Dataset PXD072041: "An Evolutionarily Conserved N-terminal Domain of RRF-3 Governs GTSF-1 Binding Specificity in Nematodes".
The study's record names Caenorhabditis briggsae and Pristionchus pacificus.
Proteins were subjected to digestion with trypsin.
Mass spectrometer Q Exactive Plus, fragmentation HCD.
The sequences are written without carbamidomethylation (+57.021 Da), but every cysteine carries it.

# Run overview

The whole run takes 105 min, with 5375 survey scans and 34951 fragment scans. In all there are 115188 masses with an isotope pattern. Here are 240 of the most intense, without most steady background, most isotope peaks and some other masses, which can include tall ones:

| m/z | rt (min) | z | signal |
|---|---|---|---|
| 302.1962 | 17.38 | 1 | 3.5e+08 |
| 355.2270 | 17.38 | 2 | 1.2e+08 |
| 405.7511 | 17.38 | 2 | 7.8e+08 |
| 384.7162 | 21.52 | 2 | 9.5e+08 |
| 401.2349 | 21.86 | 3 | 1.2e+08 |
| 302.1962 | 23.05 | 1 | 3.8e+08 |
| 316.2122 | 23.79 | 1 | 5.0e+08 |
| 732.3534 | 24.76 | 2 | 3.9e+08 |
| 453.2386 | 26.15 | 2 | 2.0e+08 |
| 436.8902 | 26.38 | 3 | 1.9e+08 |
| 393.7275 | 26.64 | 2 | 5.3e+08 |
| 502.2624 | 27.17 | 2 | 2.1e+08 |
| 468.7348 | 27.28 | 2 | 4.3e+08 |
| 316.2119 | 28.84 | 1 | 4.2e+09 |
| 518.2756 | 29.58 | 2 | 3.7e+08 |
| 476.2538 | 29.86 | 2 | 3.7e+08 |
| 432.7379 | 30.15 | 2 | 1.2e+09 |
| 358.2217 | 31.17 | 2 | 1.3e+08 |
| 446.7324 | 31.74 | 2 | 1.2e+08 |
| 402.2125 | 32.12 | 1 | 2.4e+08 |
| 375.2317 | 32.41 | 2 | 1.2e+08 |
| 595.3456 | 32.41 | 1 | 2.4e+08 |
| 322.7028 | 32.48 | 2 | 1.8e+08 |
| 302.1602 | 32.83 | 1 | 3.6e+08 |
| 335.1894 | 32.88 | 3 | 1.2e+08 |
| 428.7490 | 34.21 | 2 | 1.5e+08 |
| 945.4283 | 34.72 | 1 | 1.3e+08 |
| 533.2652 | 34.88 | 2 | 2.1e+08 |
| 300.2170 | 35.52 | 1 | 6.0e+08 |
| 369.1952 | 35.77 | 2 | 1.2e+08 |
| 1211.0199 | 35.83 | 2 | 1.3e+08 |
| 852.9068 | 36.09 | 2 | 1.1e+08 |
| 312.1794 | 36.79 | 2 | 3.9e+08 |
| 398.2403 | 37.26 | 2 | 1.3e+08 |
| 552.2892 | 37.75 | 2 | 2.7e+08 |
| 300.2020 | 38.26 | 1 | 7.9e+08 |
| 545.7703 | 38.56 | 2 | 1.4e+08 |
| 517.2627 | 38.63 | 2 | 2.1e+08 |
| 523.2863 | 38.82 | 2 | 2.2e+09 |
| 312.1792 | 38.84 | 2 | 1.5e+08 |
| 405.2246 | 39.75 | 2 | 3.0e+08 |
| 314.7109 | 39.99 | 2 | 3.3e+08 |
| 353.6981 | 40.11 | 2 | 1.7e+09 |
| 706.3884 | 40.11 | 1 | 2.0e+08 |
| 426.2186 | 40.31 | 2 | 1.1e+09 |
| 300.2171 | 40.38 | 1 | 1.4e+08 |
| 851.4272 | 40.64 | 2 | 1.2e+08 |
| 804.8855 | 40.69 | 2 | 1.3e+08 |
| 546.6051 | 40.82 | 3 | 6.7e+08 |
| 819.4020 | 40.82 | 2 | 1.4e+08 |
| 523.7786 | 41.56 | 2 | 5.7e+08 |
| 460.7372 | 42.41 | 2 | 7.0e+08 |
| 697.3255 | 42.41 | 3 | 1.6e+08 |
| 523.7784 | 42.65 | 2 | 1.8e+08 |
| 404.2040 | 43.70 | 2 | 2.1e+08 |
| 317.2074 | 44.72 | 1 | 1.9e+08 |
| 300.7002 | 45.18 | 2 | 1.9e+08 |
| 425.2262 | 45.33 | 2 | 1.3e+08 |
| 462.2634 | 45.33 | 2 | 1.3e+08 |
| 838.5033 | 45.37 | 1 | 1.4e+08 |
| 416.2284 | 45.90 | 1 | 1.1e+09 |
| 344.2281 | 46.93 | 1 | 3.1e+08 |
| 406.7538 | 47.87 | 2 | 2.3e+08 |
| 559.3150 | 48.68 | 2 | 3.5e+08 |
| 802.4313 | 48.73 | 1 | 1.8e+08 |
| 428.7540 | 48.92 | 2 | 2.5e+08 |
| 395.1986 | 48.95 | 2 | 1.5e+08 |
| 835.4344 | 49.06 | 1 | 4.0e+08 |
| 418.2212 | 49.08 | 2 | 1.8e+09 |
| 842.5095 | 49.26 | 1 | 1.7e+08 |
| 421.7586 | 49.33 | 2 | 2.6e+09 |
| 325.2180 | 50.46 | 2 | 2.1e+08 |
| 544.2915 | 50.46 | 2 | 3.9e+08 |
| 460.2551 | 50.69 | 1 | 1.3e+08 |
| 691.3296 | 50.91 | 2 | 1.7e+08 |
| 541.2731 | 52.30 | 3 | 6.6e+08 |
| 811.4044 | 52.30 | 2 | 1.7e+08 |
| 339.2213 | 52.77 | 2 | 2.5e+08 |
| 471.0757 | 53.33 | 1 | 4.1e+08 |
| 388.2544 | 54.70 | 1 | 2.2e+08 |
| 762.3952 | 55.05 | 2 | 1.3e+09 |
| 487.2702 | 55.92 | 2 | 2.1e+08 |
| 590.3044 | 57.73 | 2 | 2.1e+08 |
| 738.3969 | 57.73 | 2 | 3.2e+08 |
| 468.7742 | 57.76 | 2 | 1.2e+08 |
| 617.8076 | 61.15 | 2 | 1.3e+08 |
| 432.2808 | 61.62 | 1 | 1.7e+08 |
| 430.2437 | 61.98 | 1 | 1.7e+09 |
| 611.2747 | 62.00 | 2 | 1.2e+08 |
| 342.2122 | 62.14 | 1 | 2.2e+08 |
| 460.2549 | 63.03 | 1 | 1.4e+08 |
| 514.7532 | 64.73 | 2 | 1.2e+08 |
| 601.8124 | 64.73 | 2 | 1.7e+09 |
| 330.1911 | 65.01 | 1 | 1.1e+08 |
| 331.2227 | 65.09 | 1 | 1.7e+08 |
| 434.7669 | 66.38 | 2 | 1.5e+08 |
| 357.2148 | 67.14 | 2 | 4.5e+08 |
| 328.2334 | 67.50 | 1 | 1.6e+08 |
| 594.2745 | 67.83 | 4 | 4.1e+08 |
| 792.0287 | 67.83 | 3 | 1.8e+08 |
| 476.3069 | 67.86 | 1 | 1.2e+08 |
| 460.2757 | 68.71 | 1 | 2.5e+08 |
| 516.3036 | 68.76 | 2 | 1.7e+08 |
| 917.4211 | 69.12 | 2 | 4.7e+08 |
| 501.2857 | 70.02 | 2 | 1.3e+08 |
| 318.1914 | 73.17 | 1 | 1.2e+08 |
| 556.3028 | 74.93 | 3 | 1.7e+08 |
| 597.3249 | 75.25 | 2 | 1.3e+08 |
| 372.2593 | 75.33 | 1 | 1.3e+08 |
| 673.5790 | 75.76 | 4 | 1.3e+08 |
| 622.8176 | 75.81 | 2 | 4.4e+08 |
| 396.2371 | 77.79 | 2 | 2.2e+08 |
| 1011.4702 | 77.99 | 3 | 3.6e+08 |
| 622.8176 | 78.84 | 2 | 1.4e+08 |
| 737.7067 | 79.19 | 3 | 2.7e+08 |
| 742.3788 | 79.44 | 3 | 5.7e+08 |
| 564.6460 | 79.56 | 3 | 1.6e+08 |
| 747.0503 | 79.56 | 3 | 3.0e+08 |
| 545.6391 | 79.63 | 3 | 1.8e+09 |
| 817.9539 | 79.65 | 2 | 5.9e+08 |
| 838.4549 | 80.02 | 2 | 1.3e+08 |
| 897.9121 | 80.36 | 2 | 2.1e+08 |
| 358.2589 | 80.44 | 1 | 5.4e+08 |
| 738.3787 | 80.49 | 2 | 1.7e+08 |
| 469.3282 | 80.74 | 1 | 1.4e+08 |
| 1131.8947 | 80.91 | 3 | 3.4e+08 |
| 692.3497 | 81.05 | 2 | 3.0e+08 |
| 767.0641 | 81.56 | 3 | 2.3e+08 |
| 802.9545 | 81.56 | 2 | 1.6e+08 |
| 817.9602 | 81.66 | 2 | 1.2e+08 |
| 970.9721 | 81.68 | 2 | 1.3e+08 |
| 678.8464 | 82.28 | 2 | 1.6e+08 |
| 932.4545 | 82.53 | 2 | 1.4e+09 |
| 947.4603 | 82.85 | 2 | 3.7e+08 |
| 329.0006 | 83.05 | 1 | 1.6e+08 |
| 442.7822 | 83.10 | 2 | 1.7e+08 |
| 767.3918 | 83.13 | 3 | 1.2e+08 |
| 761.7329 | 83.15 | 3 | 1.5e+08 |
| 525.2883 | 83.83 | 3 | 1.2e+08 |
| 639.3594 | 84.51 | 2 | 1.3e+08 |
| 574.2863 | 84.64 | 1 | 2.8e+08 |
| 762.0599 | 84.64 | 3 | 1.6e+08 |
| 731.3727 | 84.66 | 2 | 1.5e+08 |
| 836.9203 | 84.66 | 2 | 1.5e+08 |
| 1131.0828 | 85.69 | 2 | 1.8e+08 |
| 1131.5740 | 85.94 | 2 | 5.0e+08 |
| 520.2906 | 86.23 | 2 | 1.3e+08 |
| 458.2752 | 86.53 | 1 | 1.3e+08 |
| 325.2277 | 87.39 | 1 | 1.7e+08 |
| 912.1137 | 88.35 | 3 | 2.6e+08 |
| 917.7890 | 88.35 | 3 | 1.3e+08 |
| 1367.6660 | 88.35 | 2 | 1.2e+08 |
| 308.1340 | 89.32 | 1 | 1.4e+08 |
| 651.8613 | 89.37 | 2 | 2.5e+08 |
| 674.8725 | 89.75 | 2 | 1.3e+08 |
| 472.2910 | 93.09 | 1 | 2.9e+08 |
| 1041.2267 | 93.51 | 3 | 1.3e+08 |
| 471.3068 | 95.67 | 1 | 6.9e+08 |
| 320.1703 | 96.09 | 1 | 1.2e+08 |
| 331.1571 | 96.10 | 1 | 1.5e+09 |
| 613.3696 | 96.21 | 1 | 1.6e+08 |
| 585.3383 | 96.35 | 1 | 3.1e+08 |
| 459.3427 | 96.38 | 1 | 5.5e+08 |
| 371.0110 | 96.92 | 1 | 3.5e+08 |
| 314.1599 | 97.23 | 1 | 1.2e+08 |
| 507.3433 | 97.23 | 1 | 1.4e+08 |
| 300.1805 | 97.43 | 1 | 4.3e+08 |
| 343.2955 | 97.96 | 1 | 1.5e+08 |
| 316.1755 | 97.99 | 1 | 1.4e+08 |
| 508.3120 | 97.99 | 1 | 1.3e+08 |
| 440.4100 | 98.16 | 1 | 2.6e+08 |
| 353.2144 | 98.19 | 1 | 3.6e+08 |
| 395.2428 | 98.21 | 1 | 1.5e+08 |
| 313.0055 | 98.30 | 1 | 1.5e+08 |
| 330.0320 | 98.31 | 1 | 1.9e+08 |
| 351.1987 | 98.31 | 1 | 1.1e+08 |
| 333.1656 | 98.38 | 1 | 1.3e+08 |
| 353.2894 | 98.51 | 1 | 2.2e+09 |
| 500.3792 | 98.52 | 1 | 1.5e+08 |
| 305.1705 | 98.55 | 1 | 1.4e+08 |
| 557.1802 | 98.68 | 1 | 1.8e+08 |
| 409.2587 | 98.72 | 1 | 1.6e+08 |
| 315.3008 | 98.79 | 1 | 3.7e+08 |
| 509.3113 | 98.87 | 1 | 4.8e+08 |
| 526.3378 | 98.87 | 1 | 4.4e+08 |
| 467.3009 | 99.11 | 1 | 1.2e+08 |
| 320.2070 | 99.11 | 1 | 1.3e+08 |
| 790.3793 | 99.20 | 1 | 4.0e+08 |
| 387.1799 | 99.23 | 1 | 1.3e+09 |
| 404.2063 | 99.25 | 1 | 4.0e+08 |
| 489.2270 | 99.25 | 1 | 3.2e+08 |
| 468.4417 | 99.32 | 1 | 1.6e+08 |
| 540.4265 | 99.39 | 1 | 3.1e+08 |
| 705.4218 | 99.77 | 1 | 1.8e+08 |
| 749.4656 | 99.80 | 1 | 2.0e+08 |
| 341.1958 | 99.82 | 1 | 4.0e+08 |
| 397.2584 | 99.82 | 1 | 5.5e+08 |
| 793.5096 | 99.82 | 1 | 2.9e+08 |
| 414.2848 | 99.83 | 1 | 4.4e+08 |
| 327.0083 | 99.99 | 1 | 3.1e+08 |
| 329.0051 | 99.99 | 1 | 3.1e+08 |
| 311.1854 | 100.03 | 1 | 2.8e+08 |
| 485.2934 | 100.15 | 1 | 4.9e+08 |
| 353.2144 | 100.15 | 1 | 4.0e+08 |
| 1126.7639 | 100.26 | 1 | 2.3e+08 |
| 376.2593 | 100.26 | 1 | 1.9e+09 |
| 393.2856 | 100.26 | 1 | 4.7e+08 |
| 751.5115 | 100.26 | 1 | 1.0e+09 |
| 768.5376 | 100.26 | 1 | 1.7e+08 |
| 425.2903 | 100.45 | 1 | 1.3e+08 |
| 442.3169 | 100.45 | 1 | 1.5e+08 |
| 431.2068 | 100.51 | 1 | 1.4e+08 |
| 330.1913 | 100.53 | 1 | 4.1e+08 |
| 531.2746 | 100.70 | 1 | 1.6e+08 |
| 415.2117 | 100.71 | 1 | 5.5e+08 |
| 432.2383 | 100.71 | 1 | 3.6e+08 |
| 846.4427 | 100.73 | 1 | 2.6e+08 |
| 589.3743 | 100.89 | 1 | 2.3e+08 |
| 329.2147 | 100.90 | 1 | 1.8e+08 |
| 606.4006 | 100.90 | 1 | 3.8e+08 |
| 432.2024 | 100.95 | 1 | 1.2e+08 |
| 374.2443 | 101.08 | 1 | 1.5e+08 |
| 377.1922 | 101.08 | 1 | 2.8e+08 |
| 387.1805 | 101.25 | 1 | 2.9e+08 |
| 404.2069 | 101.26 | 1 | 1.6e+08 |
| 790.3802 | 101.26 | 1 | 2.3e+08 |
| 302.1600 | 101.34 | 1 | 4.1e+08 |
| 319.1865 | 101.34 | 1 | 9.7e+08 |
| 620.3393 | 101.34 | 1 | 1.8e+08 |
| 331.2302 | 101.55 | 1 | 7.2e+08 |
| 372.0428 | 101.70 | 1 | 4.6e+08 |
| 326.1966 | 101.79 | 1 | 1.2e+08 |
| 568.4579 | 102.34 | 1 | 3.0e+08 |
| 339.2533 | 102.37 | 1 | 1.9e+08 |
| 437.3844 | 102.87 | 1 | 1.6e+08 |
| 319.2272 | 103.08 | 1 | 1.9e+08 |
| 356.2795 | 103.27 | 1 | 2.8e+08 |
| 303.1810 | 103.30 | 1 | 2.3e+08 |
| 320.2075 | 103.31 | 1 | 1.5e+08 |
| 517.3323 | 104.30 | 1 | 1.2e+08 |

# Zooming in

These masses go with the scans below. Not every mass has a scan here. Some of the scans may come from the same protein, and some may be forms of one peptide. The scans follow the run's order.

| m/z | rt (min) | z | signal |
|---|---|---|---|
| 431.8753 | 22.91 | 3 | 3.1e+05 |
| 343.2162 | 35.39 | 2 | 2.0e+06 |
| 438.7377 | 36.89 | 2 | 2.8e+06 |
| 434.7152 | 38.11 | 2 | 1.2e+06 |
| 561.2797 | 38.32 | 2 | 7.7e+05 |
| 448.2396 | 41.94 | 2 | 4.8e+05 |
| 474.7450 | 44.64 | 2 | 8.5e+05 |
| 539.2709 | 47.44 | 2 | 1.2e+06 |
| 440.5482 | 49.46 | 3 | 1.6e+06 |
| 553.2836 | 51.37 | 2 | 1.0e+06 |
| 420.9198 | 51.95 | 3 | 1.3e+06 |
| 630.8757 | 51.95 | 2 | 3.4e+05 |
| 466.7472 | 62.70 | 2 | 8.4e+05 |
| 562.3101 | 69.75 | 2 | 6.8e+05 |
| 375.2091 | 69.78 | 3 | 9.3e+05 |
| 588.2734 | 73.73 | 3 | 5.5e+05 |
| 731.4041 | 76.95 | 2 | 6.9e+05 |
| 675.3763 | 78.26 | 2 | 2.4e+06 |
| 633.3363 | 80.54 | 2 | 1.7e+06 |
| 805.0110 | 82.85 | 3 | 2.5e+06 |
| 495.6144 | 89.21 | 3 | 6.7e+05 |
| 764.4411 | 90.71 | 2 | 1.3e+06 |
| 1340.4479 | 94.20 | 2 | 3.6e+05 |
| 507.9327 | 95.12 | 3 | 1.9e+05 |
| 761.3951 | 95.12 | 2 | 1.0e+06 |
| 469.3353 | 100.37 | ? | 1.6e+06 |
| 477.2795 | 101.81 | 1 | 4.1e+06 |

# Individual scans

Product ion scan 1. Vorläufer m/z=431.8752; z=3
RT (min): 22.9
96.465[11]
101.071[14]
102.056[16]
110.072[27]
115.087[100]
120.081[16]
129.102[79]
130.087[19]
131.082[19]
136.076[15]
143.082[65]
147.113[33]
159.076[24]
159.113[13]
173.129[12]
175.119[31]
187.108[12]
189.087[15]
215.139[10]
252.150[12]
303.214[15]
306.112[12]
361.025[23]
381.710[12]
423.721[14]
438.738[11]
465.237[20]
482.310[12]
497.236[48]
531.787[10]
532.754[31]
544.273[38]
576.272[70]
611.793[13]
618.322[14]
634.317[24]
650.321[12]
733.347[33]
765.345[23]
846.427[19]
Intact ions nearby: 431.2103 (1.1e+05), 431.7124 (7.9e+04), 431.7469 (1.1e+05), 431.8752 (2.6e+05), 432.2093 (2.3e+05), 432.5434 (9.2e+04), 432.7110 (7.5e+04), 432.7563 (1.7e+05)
Fragment matches: 175.119 (y1 +R); 303.214 (y2 +K); 252.150 (y4²⁺ +AE); 618.322 (y5 +D); 733.347 (y6 +D); 846.427 (y7 +I); 423.721 (y7²⁺); 497.236 (y8²⁺ +M[+15.9949]); 532.754 (y9²⁺ +A); 576.272 (y10²⁺ +S); 611.793 (y11²⁺ +A); 143.082 (b2 +AA); 465.237 (y8-CH4SO²⁺); 544.273 (y10-CH4SO²⁺); 115.087 (a2); 131.082 (internal AS-CO); 159.076 (internal AS); 306.112 (internal SAM[+15.9949]); 102.056 (imm. E)
Best hit: AASAM[+15.9949]IDDAEKR 0.99

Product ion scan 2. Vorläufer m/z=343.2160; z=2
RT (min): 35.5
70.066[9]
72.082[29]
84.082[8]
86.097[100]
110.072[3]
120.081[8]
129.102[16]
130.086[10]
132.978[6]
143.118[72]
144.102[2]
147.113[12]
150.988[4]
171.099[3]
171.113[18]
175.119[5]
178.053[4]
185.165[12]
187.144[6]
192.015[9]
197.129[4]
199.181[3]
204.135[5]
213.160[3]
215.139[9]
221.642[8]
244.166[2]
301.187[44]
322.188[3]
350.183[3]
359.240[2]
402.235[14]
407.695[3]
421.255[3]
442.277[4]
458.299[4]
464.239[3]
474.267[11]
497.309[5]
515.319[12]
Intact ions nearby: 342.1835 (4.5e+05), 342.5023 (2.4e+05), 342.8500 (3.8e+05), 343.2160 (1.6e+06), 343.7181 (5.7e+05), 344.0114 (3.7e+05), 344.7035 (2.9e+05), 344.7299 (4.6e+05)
Fragment matches: 147.113 (y1 +K); 204.135 (y2 +G); 301.187 (y3 +P); 402.235 (y4 +T); 515.319 (y5 +I); 171.113 (b2 +GL); 129.102 (y1-H2O); 130.086 (y1-NH3); 497.309 (y5-H2O); 143.118 (a2); 187.144 (internal IT-CO); 197.129 (internal IT-H2O); 215.139 (internal IT); 70.066 (imm. P); 84.082 (imm. K-NH3); 86.097 (imm. L/I)
Best hit: GLITPGK 0.98

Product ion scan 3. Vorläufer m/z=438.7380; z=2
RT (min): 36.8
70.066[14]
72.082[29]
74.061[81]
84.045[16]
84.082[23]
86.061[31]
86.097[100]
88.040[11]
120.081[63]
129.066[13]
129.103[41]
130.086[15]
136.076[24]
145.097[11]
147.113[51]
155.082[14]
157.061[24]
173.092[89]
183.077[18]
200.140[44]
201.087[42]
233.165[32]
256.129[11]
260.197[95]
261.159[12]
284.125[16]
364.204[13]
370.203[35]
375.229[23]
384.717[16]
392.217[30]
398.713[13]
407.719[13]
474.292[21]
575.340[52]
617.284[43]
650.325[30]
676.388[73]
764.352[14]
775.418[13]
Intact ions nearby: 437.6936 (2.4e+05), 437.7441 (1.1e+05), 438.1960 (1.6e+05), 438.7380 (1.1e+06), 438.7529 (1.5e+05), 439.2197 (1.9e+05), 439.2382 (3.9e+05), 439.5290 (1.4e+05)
Fragment matches: 147.113 (y1 +K); 260.197 (y2 +L); 775.418 (y7); 617.284 (b6); 129.103 (y1-H2O); 130.086 (y1-NH3); 74.061 (a1); 72.082 (imm. V); 84.045 (imm. E-H2O); 84.082 (imm. K-NH3); 86.097 (imm. L/I); 88.040 (imm. D)
Best hit: TTVDEALK 0.25; or AETLLDSK 0.10; or STLDAEIK 0.05; or none of these 0.60

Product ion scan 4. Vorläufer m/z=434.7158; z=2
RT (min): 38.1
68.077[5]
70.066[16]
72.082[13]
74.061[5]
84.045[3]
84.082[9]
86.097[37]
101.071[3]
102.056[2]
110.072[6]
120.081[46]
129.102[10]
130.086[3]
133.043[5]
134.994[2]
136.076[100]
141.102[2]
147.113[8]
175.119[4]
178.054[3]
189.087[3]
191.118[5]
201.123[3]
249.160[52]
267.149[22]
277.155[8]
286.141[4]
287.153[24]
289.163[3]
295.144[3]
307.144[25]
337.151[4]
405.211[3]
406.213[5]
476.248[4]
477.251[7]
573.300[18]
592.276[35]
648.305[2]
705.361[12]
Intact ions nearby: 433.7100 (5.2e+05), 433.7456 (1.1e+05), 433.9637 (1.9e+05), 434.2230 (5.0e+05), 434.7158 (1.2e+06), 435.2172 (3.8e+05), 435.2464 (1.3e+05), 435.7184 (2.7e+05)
Fragment matches: 147.113 (y1 +K); 307.144 (y2 +C); 406.213 (y3 +V); 477.251 (y4 +A); 592.276 (y5 +D); 705.361 (y6 +L); 277.155 (b2 +YL); 129.102 (y1-H2O); 130.086 (y1-NH3); 249.160 (a2); 286.141 (internal DAV); 72.082 (imm. V); 84.082 (imm. K-NH3); 86.097 (imm. L/I); 133.043 (imm. C(cam)); 136.076 (imm. Y)
Best hit: YLDAVCK 0.99

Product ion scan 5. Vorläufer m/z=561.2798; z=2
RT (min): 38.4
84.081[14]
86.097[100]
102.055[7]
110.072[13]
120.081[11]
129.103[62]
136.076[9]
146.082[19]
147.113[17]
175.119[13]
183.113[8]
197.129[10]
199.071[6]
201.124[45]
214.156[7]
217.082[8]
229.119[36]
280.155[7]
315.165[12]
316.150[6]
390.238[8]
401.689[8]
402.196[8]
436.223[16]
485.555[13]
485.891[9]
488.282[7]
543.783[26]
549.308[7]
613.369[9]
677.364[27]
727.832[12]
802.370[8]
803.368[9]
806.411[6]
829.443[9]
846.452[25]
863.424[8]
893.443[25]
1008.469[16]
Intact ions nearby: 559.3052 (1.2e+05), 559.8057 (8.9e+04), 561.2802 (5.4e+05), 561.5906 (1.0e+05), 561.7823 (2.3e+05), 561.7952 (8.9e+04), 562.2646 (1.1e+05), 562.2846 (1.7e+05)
Fragment matches: 147.113 (y1 +K); 436.223 (y4 +AM[+15.9949]A); 549.308 (y5 +I); 677.364 (y7 +GA); 806.411 (y8 +E); 893.443 (y9 +S); 1008.469 (y10 +D); 229.119 (b2 +ID); 316.150 (b3 +S); 129.103 (y1-H2O); 613.369 (y7-CH4SO); 829.443 (y9-CH4SO); 201.124 (a2); 199.071 (internal SE-H2O); 217.082 (internal SE); 84.081 (imm. K-NH3); 86.097 (imm. L/I); 102.055 (imm. E)
Best hit: IDSEGAIAM[+15.9949]AK 0.99

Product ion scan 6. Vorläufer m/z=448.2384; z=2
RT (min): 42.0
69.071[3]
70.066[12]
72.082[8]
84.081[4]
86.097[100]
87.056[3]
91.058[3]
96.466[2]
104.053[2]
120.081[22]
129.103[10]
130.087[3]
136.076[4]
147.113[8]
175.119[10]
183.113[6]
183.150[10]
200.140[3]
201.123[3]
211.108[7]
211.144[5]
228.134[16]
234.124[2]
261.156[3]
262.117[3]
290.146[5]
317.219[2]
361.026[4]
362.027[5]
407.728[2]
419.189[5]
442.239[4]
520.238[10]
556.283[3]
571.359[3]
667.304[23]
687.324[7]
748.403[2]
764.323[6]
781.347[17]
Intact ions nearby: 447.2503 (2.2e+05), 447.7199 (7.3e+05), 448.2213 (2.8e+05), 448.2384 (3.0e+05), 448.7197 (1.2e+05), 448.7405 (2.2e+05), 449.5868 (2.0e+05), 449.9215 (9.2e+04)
Fragment matches: 147.113 (y1 +K); 261.156 (y2 +N); 748.403 (y6); 262.117 (b2 +FN); 129.103 (y1-H2O); 130.087 (y1-NH3); 234.124 (a2); 200.140 (internal IN-CO); 228.134 (internal IN); 84.081 (imm. K-NH3); 86.097 (imm. L/I); 87.056 (imm. N); 104.053 (imm. M); 120.081 (imm. F)
Best hit: FNM[+15.9949]IINK 0.98

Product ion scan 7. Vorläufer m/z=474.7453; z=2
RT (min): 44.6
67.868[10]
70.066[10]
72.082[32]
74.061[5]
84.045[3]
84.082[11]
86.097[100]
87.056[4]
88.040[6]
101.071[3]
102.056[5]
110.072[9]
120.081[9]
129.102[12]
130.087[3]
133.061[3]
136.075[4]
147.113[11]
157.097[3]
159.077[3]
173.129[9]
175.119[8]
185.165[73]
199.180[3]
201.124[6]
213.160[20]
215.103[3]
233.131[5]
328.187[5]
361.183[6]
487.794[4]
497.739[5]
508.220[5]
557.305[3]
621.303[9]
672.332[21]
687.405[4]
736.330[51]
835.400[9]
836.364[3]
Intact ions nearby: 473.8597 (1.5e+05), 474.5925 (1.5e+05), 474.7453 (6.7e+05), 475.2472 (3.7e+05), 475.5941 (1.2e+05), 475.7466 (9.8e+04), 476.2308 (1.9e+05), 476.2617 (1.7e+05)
Fragment matches: 175.119 (y1 +R); 361.183 (y3 +GE); 508.220 (y4 +M[+15.9949]); 621.303 (y5 +L); 736.330 (y6 +D); 835.400 (y7 +V); 213.160 (b2 +LV); 328.187 (b3 +D); 557.305 (y5-CH4SO); 672.332 (y6-CH4SO); 185.165 (a2); 215.103 (internal VD); 72.082 (imm. V); 84.045 (imm. E-H2O); 86.097 (imm. L/I); 88.040 (imm. D); 102.056 (imm. E)
Best hit: LVDLM[+15.9949]GER 0.99

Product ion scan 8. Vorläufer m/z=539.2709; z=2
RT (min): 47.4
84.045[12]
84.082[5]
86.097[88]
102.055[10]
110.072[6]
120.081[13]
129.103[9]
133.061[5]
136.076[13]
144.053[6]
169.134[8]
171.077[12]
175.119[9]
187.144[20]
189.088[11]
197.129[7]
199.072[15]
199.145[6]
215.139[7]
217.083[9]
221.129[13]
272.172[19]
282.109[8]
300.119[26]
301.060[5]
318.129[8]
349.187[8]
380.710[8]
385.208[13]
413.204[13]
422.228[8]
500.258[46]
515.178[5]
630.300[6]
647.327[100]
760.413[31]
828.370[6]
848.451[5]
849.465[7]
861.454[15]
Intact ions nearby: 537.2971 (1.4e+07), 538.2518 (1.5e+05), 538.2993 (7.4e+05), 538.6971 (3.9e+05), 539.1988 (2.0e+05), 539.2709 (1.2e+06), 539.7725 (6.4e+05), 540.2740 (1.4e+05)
Fragment matches: 175.119 (y1 +R); 272.172 (y2 +P); 500.258 (y4 +NN); 647.327 (y5 +F); 760.413 (y6 +L); 380.710 (y6²⁺); 861.454 (y7 +T); 217.083 (b2 +ES); 318.129 (b3 +T); 630.300 (y5-NH3); 422.228 (y7-H2O²⁺); 199.072 (b2-H2O); 300.119 (b3-H2O); 413.204 (b4-H2O); 102.055 (a1); 189.088 (a2); 187.144 (internal TL-CO); 197.129 (internal TL-H2O); 215.139 (internal TL); 84.045 (imm. E-H2O); 86.097 (imm. L/I); 120.081 (imm. F)
Best hit: ESTLFNNPR 0.99

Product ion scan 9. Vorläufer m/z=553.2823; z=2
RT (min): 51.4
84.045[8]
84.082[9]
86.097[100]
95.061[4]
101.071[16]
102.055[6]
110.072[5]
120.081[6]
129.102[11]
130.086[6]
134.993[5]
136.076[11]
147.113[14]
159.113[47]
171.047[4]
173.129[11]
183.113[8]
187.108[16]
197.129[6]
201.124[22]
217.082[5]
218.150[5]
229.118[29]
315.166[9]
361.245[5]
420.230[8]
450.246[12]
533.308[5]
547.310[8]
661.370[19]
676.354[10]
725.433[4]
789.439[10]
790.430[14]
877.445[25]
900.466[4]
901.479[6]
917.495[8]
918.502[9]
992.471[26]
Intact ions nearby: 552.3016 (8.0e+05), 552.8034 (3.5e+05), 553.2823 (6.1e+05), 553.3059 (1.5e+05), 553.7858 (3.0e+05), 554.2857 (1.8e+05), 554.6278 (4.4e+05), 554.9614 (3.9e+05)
Compared with scan 5, this peptide measures about 16.00 Da lighter. Recurring here: scan 5's b2 and y1. Moved by the same mass: scan 5's y4 to 420.230, y5 to 533.308, y7 to 661.370, y9 to 877.445, y10 to 992.471.
Fragment matches: 147.113 (y1 +K); 218.150 (y2 +A); 420.230 (y4 +AM); 533.308 (y5 +I); 661.370 (y7 +GA); 877.445 (y9 +SE); 992.471 (y10 +D); 229.118 (b2 +ID); 129.102 (y1-H2O); 130.086 (y1-NH3); 201.124 (a2); 217.082 (internal SE); 84.045 (imm. E-H2O); 84.082 (imm. K-NH3); 86.097 (imm. L/I); 102.055 (imm. E)
Best hit: IDSEGAIAMAK 0.99

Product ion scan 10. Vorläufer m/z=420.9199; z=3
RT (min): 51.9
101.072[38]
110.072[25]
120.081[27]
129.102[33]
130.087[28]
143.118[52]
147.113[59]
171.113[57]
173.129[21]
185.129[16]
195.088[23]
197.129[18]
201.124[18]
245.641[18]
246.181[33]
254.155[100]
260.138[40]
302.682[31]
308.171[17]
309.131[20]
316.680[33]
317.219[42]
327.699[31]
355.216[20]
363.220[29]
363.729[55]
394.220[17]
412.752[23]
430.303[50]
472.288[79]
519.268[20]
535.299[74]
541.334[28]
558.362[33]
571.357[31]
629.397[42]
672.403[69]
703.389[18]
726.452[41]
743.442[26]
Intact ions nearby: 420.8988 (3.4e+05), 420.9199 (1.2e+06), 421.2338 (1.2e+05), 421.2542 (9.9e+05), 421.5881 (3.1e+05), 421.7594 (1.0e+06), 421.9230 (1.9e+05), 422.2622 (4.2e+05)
Fragment matches: 147.113 (y1 +K); 246.181 (y2 +V); 317.219 (y3 +A); 430.303 (y4 +I); 558.362 (y5 +Q); 629.397 (y6 +A); 726.452 (y7 +P); 363.729 (y7²⁺); 171.113 (b2 +IG); 308.171 (b3 +H); 535.299 (b5 +NL); 316.680 (b6²⁺ +P); 703.389 (b7 +A); 129.102 (y1-H2O); 130.087 (y1-NH3); 541.334 (y5-NH3); 355.216 (y7-NH3²⁺); 143.118 (a2); 185.129 (internal IA); 195.088 (internal GH); 309.131 (internal GHN); 101.072 (imm. Q); 110.072 (imm. H)
Best hit: IGHNLPAQIAVK 0.99

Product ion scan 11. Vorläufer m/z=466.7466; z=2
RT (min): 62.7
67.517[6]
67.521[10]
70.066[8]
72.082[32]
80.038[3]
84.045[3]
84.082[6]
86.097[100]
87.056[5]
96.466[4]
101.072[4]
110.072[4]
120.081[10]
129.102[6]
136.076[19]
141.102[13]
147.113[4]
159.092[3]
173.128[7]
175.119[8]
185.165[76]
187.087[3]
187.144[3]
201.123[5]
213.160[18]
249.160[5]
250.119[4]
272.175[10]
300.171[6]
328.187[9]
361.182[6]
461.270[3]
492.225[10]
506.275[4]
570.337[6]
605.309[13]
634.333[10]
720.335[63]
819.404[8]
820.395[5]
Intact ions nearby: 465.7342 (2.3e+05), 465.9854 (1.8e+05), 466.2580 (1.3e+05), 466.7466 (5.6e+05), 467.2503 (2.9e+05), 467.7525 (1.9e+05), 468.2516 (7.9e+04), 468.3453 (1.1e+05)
Compared with scan 7, this peptide measures about 16.00 Da lighter. Shared peaks include scan 7's b2, b3, y1 and y3. Moved by the same mass: that scan's y4 to 492.225, y5 to 605.309, y6 to 720.335, y7 to 819.404.
Fragment matches: 175.119 (y1 +R); 361.182 (y3 +GE); 492.225 (y4 +M); 605.309 (y5 +L); 720.335 (y6 +D); 819.404 (y7 +V); 213.160 (b2 +LV); 328.187 (b3 +D); 185.165 (a2); 72.082 (imm. V); 84.045 (imm. E-H2O); 86.097 (imm. L/I)
Best hit: LVDLMGER 0.99

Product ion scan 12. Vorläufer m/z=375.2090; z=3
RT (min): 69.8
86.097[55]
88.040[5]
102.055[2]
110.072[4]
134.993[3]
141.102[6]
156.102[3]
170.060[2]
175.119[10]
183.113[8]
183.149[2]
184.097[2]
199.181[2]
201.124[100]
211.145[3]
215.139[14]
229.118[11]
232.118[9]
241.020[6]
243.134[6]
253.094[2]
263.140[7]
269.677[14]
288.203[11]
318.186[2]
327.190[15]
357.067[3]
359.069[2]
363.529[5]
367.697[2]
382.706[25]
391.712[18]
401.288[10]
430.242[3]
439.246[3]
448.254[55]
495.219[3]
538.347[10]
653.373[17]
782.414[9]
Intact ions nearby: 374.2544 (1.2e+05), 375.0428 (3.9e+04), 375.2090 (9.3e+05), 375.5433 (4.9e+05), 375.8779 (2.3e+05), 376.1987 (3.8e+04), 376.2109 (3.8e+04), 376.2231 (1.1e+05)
Fragment matches: 175.119 (y1 +R); 288.203 (y2 +I); 401.288 (y3 +I); 538.347 (y4 +H); 269.677 (y4²⁺); 653.373 (y5 +D); 327.190 (y5²⁺); 782.414 (y6 +E); 391.712 (y6²⁺); 448.254 (y7²⁺ +L); 229.118 (b2 +DL); 318.186 (y5-H2O²⁺); 382.706 (y6-H2O²⁺); 439.246 (y7-H2O²⁺); 88.040 (a1); 201.124 (a2); 215.139 (internal LE-CO); 243.134 (internal LE); 253.094 (internal DH); 495.219 (internal LEDH); 86.097 (imm. L/I); 102.055 (imm. E); 110.072 (imm. H)
Best hit: DLLEDHIIR 0.99

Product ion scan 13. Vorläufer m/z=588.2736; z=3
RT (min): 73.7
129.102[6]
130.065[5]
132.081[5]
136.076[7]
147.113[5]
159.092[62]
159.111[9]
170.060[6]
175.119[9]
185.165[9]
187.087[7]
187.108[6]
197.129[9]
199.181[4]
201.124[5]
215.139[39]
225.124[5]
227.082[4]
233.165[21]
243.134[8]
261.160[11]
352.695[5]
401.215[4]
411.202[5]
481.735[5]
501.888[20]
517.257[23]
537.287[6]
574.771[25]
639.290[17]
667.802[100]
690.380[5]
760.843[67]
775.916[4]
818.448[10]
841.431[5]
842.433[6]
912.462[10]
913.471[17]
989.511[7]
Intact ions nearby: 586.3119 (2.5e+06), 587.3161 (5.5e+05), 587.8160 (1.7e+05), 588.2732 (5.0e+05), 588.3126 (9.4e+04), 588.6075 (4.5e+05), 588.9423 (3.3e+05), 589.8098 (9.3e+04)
Fragment matches: 175.119 (y1 +R); 401.215 (y3 +PE); 352.695 (y5²⁺ +FR); 481.735 (y7²⁺ +EE); 517.257 (y8²⁺ +A); 574.771 (y9²⁺ +D); 639.290 (y10²⁺ +E); 667.802 (y11²⁺ +G); 760.843 (y12²⁺ +W); 243.134 (b2 +EL); 225.124 (b2-H2O); 411.202 (b3-H2O); 215.139 (a2); 159.092 (imm. W)
Best hit: ELWGEDAEEFRPER 0.99

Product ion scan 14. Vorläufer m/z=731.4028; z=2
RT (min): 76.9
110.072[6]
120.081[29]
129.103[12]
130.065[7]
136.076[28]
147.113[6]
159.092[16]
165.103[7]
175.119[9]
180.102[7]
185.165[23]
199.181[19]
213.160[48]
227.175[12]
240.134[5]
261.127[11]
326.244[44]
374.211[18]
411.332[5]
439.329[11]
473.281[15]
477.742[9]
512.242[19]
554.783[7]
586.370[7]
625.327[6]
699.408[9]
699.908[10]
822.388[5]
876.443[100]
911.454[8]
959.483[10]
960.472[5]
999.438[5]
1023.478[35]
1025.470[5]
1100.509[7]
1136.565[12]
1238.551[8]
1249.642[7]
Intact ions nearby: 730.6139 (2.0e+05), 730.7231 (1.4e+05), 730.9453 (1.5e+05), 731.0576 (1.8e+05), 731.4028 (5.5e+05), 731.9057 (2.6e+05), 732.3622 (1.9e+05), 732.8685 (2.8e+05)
Fragment matches: 175.119 (y1 +R); 876.443 (y8); 1023.478 (y9 +M[+15.9949]); 512.242 (y9²⁺); 1136.565 (y10 +I); 1249.642 (y11 +L); 625.327 (y11²⁺); 213.160 (b2 +IV); 326.244 (b3 +L); 439.329 (b4 +I); 586.370 (b5 +M[+15.9949]); 959.483 (y9-CH4SO); 185.165 (a2); 411.332 (a4); 699.408 (p-CH4SO²⁺); 199.181 (internal LI-CO); 227.175 (internal LI); 261.127 (internal IM[+15.9949]); 374.211 (internal LIM[+15.9949]); 473.281 (internal VLIM[+15.9949]); 699.908 (p-CH4SO²⁺ 13C)
Best hit: IVLIM[+15.9949]PSTSSLER 0.90

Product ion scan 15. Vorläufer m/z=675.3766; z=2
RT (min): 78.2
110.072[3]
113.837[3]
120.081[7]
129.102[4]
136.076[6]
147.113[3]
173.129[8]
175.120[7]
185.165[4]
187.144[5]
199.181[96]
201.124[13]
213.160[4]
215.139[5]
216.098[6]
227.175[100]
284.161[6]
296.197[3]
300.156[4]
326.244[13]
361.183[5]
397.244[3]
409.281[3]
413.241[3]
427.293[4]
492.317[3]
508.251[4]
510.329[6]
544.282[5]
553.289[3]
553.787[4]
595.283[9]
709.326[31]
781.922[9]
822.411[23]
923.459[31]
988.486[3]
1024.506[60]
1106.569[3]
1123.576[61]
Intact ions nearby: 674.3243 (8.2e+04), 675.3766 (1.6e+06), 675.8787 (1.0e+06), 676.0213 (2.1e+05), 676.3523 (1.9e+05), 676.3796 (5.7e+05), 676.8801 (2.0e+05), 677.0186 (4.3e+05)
Fragment matches: 175.120 (y1 +R); 361.183 (y3 +GE); 508.251 (y4 +F); 595.283 (y5 +S); 709.326 (y6 +N); 822.411 (y7 +I); 923.459 (y8 +T); 1024.506 (y9 +T); 1123.576 (y10 +V); 227.175 (b2 +LI); 326.244 (b3 +V); 427.293 (b4 +T); 553.289 (y10-H2O²⁺); 409.281 (b4-H2O); 510.329 (b5-H2O); 199.181 (a2); 173.129 (internal VT-CO); 185.165 (internal IV-CO); 187.144 (internal TI-CO); 201.124 (internal VT); 213.160 (internal IV); 215.139 (internal TI); 120.081 (imm. F); 553.787 (y10-H2O²⁺ 13C)
Best hit: LIVTTINSFGER 0.99

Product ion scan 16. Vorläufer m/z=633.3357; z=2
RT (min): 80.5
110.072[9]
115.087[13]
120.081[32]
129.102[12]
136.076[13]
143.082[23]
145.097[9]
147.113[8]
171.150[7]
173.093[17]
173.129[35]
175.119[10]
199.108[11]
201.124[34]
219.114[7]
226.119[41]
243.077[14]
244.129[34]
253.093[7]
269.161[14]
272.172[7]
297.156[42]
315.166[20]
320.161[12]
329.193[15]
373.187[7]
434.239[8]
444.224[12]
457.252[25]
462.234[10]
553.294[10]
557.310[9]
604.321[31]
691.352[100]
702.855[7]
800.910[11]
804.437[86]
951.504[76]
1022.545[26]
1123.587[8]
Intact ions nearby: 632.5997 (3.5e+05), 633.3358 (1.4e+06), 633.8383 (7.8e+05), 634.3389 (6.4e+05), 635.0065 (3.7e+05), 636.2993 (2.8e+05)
Fragment matches: 175.119 (y1 +R); 272.172 (y2 +P); 329.193 (y3 +G); 457.252 (y5 +GA); 604.321 (y6 +F); 691.352 (y7 +S); 804.437 (y8 +L); 951.504 (y9 +F); 1022.545 (y10 +A); 1123.587 (y11 +T); 143.082 (b2 +AA); 244.129 (b3 +T); 315.166 (b4 +A); 462.234 (b5 +F); 553.294 (y11-H2O²⁺); 226.119 (b3-H2O); 297.156 (b4-H2O); 444.224 (b5-H2O); 557.310 (b6-H2O); 115.087 (a2); 434.239 (a5); 145.097 (internal AT-CO); 173.093 (internal AT); 173.129 (internal LS-CO); 201.124 (internal LS); 219.114 (internal AF); 320.161 (internal TAF); 120.081 (imm. F)
Best hit: AATAFLSFGAGPR 0.99

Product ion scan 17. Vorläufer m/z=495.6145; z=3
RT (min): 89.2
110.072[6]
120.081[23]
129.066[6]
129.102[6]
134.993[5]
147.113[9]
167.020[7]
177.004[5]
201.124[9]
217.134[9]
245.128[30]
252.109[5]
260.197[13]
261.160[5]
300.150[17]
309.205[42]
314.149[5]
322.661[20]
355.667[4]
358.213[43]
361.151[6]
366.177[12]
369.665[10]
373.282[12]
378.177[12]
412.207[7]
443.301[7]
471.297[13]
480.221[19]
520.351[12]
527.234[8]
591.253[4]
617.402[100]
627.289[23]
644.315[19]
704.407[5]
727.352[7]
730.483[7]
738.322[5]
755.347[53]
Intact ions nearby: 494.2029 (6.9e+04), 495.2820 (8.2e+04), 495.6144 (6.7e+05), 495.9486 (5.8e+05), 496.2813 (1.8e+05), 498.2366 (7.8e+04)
Fragment matches: 147.113 (y1 +K); 260.197 (y2 +L); 373.282 (y3 +L); 520.351 (y4 +F); 617.402 (y5 +P); 309.205 (y5²⁺); 730.483 (y6 +I); 366.177 (b3 +DIH); 480.221 (b4 +N); 627.289 (b5 +F); 314.149 (b5²⁺); 755.347 (b6 +Q); 378.177 (b6²⁺); 129.102 (y1-H2O); 738.322 (b6-NH3); 369.665 (b6-NH3²⁺); 201.124 (a2); 727.352 (a6); 217.134 (internal PF-CO); 245.128 (internal PF); 252.109 (internal HN); 261.160 (internal FL); 358.213 (internal IPF); 471.297 (internal IPFL); 527.234 (internal HNFQ); 110.072 (imm. H); 120.081 (imm. F)
Best hit: DIHNFQIPFLLK 0.99

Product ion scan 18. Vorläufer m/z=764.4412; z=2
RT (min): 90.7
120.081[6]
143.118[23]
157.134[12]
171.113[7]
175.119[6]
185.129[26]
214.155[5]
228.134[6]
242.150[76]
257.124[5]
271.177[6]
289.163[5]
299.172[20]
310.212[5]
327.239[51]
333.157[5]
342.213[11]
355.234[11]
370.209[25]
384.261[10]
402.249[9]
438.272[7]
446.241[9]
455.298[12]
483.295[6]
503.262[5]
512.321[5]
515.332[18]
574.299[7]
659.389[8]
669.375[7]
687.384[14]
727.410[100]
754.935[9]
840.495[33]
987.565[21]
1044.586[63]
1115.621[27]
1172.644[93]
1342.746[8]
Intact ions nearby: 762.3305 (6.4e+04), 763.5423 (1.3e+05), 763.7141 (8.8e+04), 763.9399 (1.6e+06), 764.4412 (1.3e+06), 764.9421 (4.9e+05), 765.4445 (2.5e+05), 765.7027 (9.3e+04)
Fragment matches: 175.119 (y1 +R); 289.163 (y2 +N); 402.249 (y3 +L); 515.332 (y4 +I); 727.410 (y6 +PD); 840.495 (y7 +I); 987.565 (y8 +F); 1044.586 (y9 +G); 1115.621 (y10 +A); 1172.644 (y11 +G); 1342.746 (y13 +GI); 185.129 (b2 +IA); 242.150 (b3 +G); 355.234 (b4 +I); 483.295 (b6 +GA); 687.384 (b8 +GF); 669.375 (b8-H2O); 157.134 (a2); 214.155 (a3); 327.239 (a4); 455.298 (a6); 659.389 (a8); 754.935 (p-H2O²⁺); 143.118 (internal GI-CO); 171.113 (internal GI); 228.134 (internal LN); 299.172 (internal AGIG); 333.157 (internal GAGF); 120.081 (imm. F)
Best hit: IAGIGAGFIPDILNR via the M+1 peak 0.99

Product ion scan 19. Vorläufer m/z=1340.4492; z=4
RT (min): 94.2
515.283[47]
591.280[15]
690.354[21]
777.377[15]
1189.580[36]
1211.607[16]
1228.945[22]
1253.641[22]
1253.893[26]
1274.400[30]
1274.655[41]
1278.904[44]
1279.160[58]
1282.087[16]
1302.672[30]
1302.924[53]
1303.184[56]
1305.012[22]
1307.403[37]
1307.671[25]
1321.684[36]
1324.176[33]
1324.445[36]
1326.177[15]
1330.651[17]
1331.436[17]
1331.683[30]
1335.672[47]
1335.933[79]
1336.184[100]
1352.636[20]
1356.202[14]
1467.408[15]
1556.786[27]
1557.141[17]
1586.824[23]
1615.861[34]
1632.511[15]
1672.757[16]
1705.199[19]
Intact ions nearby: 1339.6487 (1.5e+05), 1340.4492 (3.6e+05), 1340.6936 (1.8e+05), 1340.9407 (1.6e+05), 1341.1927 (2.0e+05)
Fragment matches: nothing assigned
Best hit: unidentified

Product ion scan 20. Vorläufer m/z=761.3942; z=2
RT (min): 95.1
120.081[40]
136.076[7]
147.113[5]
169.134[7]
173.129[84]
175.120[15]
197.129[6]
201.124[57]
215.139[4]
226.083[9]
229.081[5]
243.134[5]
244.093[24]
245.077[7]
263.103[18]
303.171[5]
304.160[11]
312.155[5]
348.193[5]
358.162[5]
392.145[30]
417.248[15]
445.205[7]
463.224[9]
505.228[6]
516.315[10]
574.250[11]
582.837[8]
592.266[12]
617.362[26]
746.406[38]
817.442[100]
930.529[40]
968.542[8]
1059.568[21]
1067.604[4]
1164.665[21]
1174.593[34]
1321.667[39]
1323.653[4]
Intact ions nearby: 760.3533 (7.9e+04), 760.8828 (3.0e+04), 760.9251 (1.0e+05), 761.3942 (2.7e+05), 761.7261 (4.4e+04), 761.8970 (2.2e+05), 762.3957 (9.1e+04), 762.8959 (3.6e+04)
Fragment matches: 175.120 (y1 +R); 304.160 (y2 +E); 417.248 (y3 +I); 516.315 (y4 +V); 617.362 (y5 +T); 746.406 (y6 +E); 817.442 (y7 +A); 930.529 (y8 +I); 1059.568 (y9 +E); 1174.593 (y10 +D); 1321.667 (y11 +F); 201.124 (b2 +SI); 348.193 (b3 +F); 463.224 (b4 +D); 592.266 (b5 +E); 445.205 (b4-H2O); 574.250 (b5-H2O); 173.129 (a2); 215.139 (internal EI-CO); 243.134 (internal EI); 245.077 (internal DE); 263.103 (internal FD); 358.162 (internal DEI); 392.145 (internal FDE); 505.228 (internal IFDE); 120.081 (imm. F)
Best hit: SIFDEIAETVIER 0.99

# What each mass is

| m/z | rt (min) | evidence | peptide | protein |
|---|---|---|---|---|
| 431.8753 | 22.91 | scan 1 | AASAM[+15.9949]IDDAEKR | Cysteine synthase (A0A2A6B704) |
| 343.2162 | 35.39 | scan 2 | GLITPGK | Cysteine synthase (A0A2A6B704) |
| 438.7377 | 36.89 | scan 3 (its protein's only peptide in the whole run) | TTVDEALK (only a guess) | Epg-5 (A0A2A6B8F3), if the peptide is right (rests on one peptide) |
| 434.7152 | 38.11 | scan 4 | YLDAVCK | Cytochrome P450 (A0A2A6BB63) |
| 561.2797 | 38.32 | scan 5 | IDSEGAIAM[+15.9949]AK | Cysteine synthase (A0A2A6B704) |
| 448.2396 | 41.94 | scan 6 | FNM[+15.9949]IINK | Cytochrome P450 (A0A2A6BB63) |
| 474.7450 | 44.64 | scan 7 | LVDLM[+15.9949]GER | Cytochrome P450 (A0A2A6BB63) |
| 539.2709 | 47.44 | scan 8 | ESTLFNNPR | Cytochrome P450 (A0A2A6BB63) |
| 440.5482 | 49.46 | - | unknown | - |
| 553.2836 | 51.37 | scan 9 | IDSEGAIAMAK | Cysteine synthase (A0A2A6B704) |
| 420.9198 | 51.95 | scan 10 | IGHNLPAQIAVK | Cysteine synthase (A0A2A6B704) |
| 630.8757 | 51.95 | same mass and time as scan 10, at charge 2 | IGHNLPAQIAVK | Cysteine synthase (A0A2A6B704) |
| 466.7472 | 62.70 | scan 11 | LVDLMGER | Cytochrome P450 (A0A2A6BB63) |
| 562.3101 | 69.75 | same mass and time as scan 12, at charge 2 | DLLEDHIIR | Cysteine synthase (A0A2A6B704) |
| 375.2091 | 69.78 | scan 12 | DLLEDHIIR | Cysteine synthase (A0A2A6B704) |
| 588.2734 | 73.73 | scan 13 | ELWGEDAEEFRPER | Cytochrome P450 (A0A2A6BB63) |
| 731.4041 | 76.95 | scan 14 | IVLIM[+15.9949]PSTSSLER | Cysteine synthase (A0A2A6B704) |
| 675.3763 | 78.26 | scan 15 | LIVTTINSFGER | Cysteine synthase (A0A2A6B704) |
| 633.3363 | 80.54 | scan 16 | AATAFLSFGAGPR | Cytochrome P450 (A0A2A6BB63) |
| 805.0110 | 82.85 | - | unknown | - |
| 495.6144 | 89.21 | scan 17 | DIHNFQIPFLLK | Cytochrome P450 (A0A2A6BB63) |
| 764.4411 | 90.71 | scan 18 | IAGIGAGFIPDILNR via the M+1 peak | Cysteine synthase (A0A2A6B704) |
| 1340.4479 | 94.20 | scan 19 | unknown | - |
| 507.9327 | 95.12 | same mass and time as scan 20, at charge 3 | SIFDEIAETVIER | Cytochrome P450 (A0A2A6BB63) |
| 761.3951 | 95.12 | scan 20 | SIFDEIAETVIER | Cytochrome P450 (A0A2A6BB63) |
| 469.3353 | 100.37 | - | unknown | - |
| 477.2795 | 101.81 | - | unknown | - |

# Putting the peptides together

- Scans 1, 2, 5, 9, 10, 12, 14, 15 and 18: 8 peptides of Cysteine synthase (WBGene00098732, A0A2A6B704, Pristionchus pacificus). These scans cover residues 399-410, 424-442, 611-619, 664-675, 882-894, 1012-1026 and 1035-1045 of its 1126 residues.
- Scans 4, 6, 7, 8, 11, 13, 16, 17 and 20: 8 peptides of Cytochrome P450 (WBGene00275927, A0A2A6BB63, Pristionchus pacificus). These scans cover residues 208-219, 320-327, 357-365, 402-421, 530-536, 582-595 and 604-616 of its 671 residues.